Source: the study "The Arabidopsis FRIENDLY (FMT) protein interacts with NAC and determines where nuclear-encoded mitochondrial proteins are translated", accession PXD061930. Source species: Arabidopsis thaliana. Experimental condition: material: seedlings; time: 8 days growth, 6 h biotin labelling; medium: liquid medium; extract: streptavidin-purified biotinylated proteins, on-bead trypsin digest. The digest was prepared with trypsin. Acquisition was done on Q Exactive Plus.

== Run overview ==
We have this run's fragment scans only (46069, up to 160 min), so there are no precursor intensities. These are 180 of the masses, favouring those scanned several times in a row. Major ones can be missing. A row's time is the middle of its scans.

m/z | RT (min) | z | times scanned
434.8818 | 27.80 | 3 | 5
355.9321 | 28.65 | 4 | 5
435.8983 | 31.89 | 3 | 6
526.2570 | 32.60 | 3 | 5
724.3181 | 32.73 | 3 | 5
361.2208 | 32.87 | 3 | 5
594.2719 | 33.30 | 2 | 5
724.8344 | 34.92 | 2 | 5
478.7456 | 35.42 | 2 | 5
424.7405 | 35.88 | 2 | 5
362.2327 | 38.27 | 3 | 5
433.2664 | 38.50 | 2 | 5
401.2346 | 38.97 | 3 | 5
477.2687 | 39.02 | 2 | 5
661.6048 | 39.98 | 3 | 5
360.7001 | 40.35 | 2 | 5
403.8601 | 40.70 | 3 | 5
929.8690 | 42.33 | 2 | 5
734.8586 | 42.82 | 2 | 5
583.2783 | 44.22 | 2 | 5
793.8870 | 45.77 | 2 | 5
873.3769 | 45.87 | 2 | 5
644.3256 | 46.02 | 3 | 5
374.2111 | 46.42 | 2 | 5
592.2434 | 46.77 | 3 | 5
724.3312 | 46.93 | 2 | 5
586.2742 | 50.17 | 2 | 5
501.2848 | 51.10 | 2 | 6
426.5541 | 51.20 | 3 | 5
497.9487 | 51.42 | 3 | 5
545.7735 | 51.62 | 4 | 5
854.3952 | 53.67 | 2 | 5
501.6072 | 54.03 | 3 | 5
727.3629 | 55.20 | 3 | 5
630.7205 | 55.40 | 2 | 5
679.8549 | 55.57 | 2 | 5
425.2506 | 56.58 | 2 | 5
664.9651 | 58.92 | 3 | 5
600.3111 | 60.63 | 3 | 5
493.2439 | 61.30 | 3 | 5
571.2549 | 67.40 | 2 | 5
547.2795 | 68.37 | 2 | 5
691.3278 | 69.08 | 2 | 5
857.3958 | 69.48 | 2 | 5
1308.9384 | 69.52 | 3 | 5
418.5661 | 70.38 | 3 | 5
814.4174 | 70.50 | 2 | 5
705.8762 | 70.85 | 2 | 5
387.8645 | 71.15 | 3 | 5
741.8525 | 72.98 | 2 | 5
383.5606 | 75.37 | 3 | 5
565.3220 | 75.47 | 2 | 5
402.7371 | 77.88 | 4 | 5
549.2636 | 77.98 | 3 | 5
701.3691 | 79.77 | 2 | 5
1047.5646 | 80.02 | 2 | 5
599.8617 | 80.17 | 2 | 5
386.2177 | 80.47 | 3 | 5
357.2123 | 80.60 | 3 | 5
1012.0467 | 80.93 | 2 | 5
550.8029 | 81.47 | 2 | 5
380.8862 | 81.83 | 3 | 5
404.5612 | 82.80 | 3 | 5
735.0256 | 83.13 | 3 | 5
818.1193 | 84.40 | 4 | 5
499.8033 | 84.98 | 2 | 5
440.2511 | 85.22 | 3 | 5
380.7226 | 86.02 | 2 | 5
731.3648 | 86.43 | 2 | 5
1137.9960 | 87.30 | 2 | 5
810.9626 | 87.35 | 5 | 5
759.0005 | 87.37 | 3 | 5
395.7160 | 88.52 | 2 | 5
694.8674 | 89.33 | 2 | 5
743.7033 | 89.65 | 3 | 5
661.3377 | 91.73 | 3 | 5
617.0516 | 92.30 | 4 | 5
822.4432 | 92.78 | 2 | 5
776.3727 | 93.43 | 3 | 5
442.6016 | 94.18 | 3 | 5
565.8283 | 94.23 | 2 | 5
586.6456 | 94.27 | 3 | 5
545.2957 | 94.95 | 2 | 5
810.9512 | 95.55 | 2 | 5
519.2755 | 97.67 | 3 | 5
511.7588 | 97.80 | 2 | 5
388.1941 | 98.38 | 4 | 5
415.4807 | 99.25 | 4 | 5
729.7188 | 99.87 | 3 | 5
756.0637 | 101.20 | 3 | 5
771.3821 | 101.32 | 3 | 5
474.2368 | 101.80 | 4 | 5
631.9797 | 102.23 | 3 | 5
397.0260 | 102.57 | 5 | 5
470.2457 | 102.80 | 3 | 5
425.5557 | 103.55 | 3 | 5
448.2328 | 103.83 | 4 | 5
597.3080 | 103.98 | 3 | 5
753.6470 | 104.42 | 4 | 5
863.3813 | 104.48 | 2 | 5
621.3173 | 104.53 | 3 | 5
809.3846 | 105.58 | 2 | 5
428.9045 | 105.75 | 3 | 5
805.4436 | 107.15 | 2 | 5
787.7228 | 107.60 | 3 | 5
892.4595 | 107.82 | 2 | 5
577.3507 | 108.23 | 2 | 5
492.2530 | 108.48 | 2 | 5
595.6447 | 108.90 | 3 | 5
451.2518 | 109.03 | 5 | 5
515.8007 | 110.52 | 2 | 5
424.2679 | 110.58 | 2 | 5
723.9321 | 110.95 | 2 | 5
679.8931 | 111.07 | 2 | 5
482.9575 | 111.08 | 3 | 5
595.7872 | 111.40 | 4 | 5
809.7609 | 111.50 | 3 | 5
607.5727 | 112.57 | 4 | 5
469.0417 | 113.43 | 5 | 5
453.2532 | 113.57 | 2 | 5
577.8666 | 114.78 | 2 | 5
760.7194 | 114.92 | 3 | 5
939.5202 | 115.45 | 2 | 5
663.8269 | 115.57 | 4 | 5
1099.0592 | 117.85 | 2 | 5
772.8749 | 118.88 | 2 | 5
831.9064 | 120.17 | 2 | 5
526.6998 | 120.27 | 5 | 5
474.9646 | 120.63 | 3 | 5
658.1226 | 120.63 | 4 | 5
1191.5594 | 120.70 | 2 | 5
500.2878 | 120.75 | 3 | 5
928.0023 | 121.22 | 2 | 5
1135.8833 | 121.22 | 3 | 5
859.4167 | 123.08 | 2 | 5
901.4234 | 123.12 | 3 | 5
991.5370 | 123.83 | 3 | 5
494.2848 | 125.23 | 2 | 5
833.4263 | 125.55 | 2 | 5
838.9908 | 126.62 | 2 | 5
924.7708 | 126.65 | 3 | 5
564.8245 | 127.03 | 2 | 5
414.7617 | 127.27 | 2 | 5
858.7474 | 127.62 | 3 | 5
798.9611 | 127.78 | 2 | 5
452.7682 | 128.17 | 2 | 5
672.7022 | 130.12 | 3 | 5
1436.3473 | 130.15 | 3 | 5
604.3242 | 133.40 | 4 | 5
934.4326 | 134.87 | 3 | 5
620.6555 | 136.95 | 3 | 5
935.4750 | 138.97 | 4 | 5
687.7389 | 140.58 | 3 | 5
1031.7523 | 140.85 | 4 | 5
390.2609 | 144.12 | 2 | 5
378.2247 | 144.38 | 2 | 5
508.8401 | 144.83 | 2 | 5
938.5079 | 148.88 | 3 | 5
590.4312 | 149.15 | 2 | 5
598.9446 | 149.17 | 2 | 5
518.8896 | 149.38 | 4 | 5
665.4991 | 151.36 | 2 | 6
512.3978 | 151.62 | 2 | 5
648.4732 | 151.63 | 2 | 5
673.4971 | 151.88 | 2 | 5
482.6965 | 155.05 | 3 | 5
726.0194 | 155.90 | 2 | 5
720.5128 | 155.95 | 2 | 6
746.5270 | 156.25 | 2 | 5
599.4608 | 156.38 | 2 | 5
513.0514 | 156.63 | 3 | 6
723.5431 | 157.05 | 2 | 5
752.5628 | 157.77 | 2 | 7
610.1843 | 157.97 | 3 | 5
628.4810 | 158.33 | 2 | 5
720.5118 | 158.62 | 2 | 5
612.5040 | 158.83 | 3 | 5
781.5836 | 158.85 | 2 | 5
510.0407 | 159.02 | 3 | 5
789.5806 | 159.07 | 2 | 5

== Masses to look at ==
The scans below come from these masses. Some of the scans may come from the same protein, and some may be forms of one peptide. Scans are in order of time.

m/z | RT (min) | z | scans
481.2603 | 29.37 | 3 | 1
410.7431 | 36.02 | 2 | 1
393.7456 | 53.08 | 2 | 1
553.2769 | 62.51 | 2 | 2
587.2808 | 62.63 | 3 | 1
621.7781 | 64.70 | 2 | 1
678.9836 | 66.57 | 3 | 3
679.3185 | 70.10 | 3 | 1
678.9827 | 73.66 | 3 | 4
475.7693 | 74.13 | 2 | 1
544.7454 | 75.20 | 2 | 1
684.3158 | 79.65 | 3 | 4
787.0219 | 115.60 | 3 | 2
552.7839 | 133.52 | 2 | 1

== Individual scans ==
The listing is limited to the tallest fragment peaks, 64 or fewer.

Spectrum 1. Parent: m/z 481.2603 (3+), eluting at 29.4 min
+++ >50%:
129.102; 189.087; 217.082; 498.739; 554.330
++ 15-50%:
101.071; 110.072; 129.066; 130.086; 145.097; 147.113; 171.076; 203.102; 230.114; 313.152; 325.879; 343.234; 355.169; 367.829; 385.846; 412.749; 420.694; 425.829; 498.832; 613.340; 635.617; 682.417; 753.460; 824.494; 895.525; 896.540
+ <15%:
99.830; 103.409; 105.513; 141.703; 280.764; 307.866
Suggested sequence: TDTTQAAAKPNPVK
Estimated probability: 99%
Labelled peaks: immonium Q = 101.07; y1-H2O = 129.10; y1-NH3 = 130.09; y1 = 147.11; a2 = 189.09; b2 = 217.08; y3 = 343.23; y8(2+) = 412.75; y5 = 554.33; y12(2+) = 613.34; y6 = 682.42; y7 = 753.46; y8 = 824.49; y9 = 895.53

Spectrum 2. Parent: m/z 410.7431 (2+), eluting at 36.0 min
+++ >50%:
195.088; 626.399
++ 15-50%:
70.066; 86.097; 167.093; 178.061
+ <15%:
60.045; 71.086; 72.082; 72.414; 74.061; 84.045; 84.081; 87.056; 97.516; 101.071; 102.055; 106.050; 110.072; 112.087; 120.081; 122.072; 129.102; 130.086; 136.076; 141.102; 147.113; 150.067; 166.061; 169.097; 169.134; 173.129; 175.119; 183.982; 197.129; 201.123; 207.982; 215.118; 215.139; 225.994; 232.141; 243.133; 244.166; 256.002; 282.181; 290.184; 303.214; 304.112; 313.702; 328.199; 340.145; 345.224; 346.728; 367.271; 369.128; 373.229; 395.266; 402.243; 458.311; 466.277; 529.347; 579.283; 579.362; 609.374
Suggested sequence: GHPALIGR
Estimated probability: 99%
Labelled peaks: immonium P = 70.07; immonium L/I = 86.10; immonium H = 110.07; immonium R-NH3 = 112.09; int PA-CO = 141.10; a2 = 167.09; int PA = 169.10; y1 = 175.12; b2 = 195.09; y2 = 232.14; int PAL = 282.18; y6(2+) = 313.70; y3-NH3 = 328.20; y3 = 345.22; int PALI = 395.27; y4 = 458.31; y5 = 529.35; y6-NH3 = 609.37; y6 = 626.40

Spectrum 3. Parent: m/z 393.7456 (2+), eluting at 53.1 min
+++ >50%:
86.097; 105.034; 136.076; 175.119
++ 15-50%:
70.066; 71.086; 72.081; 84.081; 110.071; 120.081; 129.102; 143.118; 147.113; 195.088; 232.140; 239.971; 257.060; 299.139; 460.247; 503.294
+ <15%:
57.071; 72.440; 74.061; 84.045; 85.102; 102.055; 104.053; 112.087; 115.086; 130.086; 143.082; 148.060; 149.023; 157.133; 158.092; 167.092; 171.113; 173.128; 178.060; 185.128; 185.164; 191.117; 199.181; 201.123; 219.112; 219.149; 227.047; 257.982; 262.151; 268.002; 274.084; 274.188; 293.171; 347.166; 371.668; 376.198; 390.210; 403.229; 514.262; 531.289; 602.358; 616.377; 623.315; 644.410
Suggested sequence: GIILTNR
Estimated probability: 25%
Next best: LGIQSLR (15%); LGLKEAR (10%)
The evidence is split between these peptides.
Labelled peaks, taking the likeliest candidate: immonium T = 74.06; immonium L/I = 86.10; immonium R-NH3 = 112.09; a2 = 143.12; y1-NH3 = 158.09; b2 = 171.11; y1 = 175.12; y3 = 390.21; y4 = 503.29; y5 = 616.38

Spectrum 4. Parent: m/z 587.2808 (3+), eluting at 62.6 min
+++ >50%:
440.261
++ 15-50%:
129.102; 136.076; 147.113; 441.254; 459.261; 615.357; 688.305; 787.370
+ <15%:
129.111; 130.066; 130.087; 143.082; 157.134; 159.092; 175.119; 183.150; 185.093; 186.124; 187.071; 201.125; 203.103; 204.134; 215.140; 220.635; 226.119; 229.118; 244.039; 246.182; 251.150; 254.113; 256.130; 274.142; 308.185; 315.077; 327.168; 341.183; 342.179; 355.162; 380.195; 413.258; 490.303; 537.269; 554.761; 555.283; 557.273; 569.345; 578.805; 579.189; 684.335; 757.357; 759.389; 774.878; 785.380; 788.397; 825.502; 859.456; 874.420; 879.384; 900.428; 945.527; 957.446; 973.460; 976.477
Suggested sequence: LGRDDMVSTTEDPPAR
Estimated probability: 99%
Labelled peaks: y1 = 175.12; y4(2+) = 220.64; y4 = 440.26; y5-H2O = 537.27; y5 = 555.28; b5 = 557.27; y6 = 684.34; b6 = 688.31; y7 = 785.38; b7 = 787.37; b8 = 874.42; b9-H2O = 957.45; y9 = 973.46

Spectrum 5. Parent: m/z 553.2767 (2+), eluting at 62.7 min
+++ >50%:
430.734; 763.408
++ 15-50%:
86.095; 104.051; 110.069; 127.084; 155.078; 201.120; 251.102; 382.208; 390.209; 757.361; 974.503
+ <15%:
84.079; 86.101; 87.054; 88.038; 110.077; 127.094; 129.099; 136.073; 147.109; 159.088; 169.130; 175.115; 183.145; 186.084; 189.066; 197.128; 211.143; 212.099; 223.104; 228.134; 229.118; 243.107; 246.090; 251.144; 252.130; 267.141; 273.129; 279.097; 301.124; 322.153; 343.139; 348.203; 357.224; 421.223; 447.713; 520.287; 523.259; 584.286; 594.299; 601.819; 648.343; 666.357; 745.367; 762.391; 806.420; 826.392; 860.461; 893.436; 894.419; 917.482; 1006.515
Suggested sequence: MGGPPLYSQR
Estimated probability: 99%
Labelled peaks: immonium L/I = 86.10; immonium M = 104.05; int PL = 211.14; b3 = 246.09; int YS = 251.10; b4 = 343.14; y6(2+) = 382.21; y3 = 390.21; y7(2+) = 430.73; y5-H2O = 648.34; y5 = 666.36; y6 = 763.41; y7 = 860.46; y8 = 917.48; y9 = 974.50

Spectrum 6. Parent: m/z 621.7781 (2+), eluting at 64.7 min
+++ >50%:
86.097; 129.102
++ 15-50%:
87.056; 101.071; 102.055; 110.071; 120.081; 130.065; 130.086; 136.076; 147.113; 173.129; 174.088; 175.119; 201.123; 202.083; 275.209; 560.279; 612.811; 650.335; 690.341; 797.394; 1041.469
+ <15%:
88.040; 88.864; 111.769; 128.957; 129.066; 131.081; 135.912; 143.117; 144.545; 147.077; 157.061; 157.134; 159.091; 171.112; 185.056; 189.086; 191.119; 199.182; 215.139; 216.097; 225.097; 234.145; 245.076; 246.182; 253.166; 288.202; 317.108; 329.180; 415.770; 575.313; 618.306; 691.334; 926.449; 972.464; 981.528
Suggested sequence: NSDEFSSELSK
Estimated probability: 99%
Labelled peaks: immonium L/I = 86.10; a1 = 87.06; immonium D = 88.04; immonium E = 102.06; immonium F = 120.08; y1-H2O = 129.10; y1-NH3 = 130.09; y1 = 147.11; a2 = 174.09; b2-NH3 = 185.06; b2 = 202.08; y2 = 234.15; b3 = 317.11; y6 = 650.34; y7 = 797.39; y8 = 926.45; y9 = 1041.47

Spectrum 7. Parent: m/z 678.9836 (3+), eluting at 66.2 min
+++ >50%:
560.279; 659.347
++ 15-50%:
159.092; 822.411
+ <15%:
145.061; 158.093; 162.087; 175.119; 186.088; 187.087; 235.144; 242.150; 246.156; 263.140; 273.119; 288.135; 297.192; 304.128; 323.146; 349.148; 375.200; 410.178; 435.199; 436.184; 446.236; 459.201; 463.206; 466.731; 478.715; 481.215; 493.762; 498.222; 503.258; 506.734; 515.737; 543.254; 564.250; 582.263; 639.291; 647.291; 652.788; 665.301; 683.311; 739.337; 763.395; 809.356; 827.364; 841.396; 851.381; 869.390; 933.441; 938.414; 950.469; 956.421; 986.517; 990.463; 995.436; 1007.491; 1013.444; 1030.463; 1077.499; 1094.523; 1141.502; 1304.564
Suggested sequence: ANEMYKFMTPYVSSNPR
Estimated probability: 25%
Labelled peaks: a2 = 158.09; y1 = 175.12; b2 = 186.09; int YV-CO = 235.14; int YV = 263.14; y5-NH3 = 543.25; y5 = 560.28; y6 = 659.35; y7 = 822.41

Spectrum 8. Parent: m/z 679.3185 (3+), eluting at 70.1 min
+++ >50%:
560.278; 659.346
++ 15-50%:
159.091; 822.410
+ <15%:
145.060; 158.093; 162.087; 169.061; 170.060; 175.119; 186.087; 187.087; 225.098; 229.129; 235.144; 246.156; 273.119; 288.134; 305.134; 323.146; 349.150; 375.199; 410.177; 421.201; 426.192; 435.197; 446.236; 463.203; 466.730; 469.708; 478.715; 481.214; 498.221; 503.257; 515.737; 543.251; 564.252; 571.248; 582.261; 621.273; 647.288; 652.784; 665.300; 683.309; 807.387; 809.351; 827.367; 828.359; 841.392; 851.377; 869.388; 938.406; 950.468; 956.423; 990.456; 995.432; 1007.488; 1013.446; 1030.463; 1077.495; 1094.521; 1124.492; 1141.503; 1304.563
Suggested sequence: ANEMYKFMTPYVSSNPR picked at isotope +1
Estimated probability: 65%
Labelled peaks: a2 = 158.09; b2-NH3 = 169.06; y1 = 175.12; b2 = 186.09; y5-NH3 = 543.25; y5 = 560.28; y6 = 659.35; y7 = 822.41

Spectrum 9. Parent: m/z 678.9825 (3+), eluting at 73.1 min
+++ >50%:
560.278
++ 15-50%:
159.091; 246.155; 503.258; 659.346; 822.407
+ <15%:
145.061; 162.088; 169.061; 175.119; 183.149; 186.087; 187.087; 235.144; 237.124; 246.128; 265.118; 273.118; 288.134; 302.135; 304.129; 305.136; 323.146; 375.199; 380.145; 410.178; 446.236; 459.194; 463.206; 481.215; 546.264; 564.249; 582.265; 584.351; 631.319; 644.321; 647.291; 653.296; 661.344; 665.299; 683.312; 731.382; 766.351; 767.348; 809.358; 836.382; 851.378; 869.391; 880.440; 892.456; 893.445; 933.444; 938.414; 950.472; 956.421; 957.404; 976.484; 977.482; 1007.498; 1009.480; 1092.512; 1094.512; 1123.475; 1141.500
Suggested sequence: ANEMYKFMTPYVSSNPR
Estimated probability: 40%
Labelled peaks: b2-NH3 = 169.06; y1 = 175.12; b2 = 186.09; y4(2+) = 237.12; y5 = 560.28; y6 = 659.35; y7 = 822.41

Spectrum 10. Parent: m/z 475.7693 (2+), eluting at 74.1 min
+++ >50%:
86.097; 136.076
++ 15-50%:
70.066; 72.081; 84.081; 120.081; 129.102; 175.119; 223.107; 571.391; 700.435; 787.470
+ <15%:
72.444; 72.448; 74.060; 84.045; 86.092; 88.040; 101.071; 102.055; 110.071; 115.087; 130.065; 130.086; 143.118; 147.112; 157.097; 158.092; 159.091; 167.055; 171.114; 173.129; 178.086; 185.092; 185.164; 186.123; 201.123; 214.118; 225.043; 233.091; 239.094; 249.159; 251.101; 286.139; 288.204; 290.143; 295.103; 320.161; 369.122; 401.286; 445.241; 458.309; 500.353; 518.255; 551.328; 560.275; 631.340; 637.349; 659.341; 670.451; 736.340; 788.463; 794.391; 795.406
Suggested sequence: YSEAVLLR
Estimated probability: 99%
Labelled peaks: immonium V = 72.08; immonium E-H2O = 84.05; immonium L/I = 86.10; immonium E = 102.06; immonium Y = 136.08; int AV-CO = 143.12; y1-NH3 = 158.09; int AV = 171.11; y1 = 175.12; a2 = 223.11; b2-H2O = 233.09; b2 = 251.10; y2 = 288.20; y3 = 401.29; y4 = 500.35; y5 = 571.39; y6 = 700.44; y7 = 787.47

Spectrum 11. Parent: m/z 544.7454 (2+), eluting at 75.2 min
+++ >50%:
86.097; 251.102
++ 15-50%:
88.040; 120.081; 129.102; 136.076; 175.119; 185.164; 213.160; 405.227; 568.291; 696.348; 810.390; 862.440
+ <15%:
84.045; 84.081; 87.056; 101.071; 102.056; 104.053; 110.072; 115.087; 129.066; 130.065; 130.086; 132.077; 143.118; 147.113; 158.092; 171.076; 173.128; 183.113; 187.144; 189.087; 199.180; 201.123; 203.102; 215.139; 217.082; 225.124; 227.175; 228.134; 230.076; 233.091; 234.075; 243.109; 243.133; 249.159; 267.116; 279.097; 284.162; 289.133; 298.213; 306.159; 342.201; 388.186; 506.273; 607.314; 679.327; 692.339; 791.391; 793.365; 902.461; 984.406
Suggested sequence: DYNQYVMR
Estimated probability: 99%
Labelled peaks: immonium Q-NH3 = 84.05; immonium N = 87.06; a1 = 88.04; immonium Q = 101.07; immonium M = 104.05; immonium Y = 136.08; y1-NH3 = 158.09; y1 = 175.12; a2 = 251.10; b2 = 279.10; y2-NH3 = 289.13; y2 = 306.16; y3 = 405.23; y4 = 568.29; y5-NH3 = 679.33; y5 = 696.35; y6-NH3 = 793.37; y6 = 810.39

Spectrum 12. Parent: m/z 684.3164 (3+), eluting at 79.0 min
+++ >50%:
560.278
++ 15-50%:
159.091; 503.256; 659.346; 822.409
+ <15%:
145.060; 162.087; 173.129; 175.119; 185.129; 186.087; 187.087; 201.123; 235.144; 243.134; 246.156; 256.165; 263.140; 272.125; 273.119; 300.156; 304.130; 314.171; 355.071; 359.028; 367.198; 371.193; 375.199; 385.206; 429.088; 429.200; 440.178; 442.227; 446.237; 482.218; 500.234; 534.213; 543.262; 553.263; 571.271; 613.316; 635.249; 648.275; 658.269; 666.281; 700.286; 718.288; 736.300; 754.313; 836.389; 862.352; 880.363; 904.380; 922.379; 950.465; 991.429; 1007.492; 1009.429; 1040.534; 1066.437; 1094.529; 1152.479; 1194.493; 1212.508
Suggested sequence: ANEMYKFM[Oxidation]TPYVSSNPR
Estimated probability: 20%
Next best: ANEM[Oxidation]YKFMTPYVSSNPR (10%)
Localization is not certain.
Labelled peaks, taking the likeliest candidate: y1 = 175.12; b2 = 186.09; int YV-CO = 235.14; int YV = 263.14; y5 = 560.28; y6 = 659.35; y7 = 822.41; b10-NH3 = 1212.51

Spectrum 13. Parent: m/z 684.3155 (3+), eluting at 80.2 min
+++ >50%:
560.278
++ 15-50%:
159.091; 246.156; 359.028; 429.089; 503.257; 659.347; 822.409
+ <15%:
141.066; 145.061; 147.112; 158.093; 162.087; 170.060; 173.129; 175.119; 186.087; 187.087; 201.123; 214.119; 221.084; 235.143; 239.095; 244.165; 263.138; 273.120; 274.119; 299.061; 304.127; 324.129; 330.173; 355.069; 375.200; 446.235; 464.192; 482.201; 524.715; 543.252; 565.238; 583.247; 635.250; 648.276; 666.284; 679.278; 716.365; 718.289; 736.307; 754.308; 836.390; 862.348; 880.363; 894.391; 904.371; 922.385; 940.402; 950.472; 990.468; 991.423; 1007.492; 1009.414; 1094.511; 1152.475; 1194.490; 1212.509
Suggested sequence: ANEMYKFM[Oxidation]TPYVSSNPR
Estimated probability: 30%
Next best: ANEM[Oxidation]YKFMTPYVSSNPR (15%)
Localization is not certain.
Labelled peaks, taking the likeliest candidate: a2 = 158.09; y1 = 175.12; b2 = 186.09; int YV-CO = 235.14; int YV = 263.14; y6(2+) = 330.17; y5-NH3 = 543.25; y5 = 560.28; y6 = 659.35; y7 = 822.41; b10-NH3 = 1212.51

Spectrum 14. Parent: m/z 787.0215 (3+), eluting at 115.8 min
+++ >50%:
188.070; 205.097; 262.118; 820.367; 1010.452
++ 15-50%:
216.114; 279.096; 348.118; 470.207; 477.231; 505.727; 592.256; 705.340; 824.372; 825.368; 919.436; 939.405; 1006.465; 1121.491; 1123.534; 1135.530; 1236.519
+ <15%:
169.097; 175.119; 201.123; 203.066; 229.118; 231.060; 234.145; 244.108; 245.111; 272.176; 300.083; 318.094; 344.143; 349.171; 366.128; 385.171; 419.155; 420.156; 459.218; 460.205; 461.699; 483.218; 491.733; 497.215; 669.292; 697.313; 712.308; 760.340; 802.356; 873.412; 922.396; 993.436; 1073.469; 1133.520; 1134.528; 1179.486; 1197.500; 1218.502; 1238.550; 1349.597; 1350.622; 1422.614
Suggested sequence: WLEHMQNALDDSVDIDQDSK
Estimated probability: 99%
Labelled peaks: int LD-CO = 201.12; int DS = 203.07; int LD = 229.12; int DD = 231.06; y2 = 234.15; a2 = 272.18; int DDS-H2O = 300.08; int DDS = 318.09; int LDD = 344.14; y3 = 349.17; y4-H2O = 459.22; y4-NH3 = 460.21; b7-NH3(2+) = 461.70; b7(2+) = 470.21; y4 = 477.23; b8-NH3(2+) = 497.22; b8(2+) = 505.73; y5 = 592.26; b5 = 697.31; y6 = 705.34; b12-NH3(2+) = 712.31; y7-H2O = 802.36; y7 = 820.37; b6 = 825.37; y8 = 919.44; b7-NH3 = 922.40; b7 = 939.41; b8-NH3 = 993.44; y9 = 1006.47; b8 = 1010.45; y10 = 1121.49; b9 = 1123.53; y11-H2O = 1218.50; y11 = 1236.52; b10 = 1238.55; y12 = 1349.60; b12-H2O = 1422.61

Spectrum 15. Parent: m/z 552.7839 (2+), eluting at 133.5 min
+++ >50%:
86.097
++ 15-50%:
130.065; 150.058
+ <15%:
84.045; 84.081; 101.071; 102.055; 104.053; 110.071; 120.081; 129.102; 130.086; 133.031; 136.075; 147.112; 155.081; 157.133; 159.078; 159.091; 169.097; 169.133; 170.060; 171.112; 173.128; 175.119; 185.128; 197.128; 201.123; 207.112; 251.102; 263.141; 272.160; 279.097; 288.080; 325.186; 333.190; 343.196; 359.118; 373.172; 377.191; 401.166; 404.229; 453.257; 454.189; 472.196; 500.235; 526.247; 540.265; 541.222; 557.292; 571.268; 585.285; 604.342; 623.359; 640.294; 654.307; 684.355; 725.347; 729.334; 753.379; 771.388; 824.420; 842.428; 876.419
Suggested sequence: TVGEGAVDLIM
Estimated probability: 50%
Labelled peaks: immonium E-H2O = 84.05; immonium L/I = 86.10; immonium E = 102.06; immonium M = 104.05; y1 = 150.06; int AV = 171.11; a2 = 173.13; b2 = 201.12; y2 = 263.14; b8 = 729.33; b9-H2O = 824.42; b9 = 842.43

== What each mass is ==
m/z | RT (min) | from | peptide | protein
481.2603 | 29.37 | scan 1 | TDTTQAAAKPNPVK | T13M11.5
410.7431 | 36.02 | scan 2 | GHPALIGR | GLB3
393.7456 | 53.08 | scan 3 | GIILTNR (only a guess) | -
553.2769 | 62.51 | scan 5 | MGGPPLYSQR | GLB3
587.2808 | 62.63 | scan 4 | LGRDDMVSTTEDPPAR | T13M11.5
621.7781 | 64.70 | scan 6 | NSDEFSSELSK | hypothetical protein (A0A7G2FGH9)
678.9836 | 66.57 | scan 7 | ANEMYKFMTPYVSSNPR (only a guess) | FAD-binding PCMH-type domain-containing protein (A0A178WHG9), if the peptide is right
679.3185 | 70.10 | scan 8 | ANEMYKFMTPYVSSNPR picked at isotope +1 (uncertain) | FAD-binding PCMH-type domain-containing protein (A0A178WHG9), if the peptide is right
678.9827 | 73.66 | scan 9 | ANEMYKFMTPYVSSNPR (only a guess) | FAD-binding PCMH-type domain-containing protein (A0A178WHG9), if the peptide is right
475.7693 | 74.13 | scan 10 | YSEAVLLR | hypothetical protein (A0A7G2FGH9)
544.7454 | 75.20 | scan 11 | DYNQYVMR | CCT1
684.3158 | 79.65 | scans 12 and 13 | ANEMYKFM[Oxidation]TPYVSSNPR (only a guess) | FAD-binding PCMH-type domain-containing protein (A0A178WHG9), if the peptide is right
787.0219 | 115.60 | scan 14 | WLEHMQNALDDSVDIDQDSK | GLB3
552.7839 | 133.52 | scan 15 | TVGEGAVDLIM (only a guess) | FAD-binding PCMH-type domain-containing protein (A0A178WHG9) (or a close relative), if the peptide is right

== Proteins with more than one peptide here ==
- Scans 1 and 4: 2 peptides of Uncharacterized protein T13M11.5 (T13M11.5, Q9SYA5). These scans cover residues 999-1014 and 1118-1131 of its 1188 residues.
- Scans 2, 5 and 14: 3 peptides of Two-on-two hemoglobin-3 (GLB3, Q67XG0). These scans cover residues 79-88, 90-97 and 111-130 of its 175 residues.
- Scans 6 and 10: 2 peptides of hypothetical protein (AT9943_LOCUS19843, A0A7G2FGH9). These scans cover residues 3888-3898 and 4042-4049 of its 4732 residues.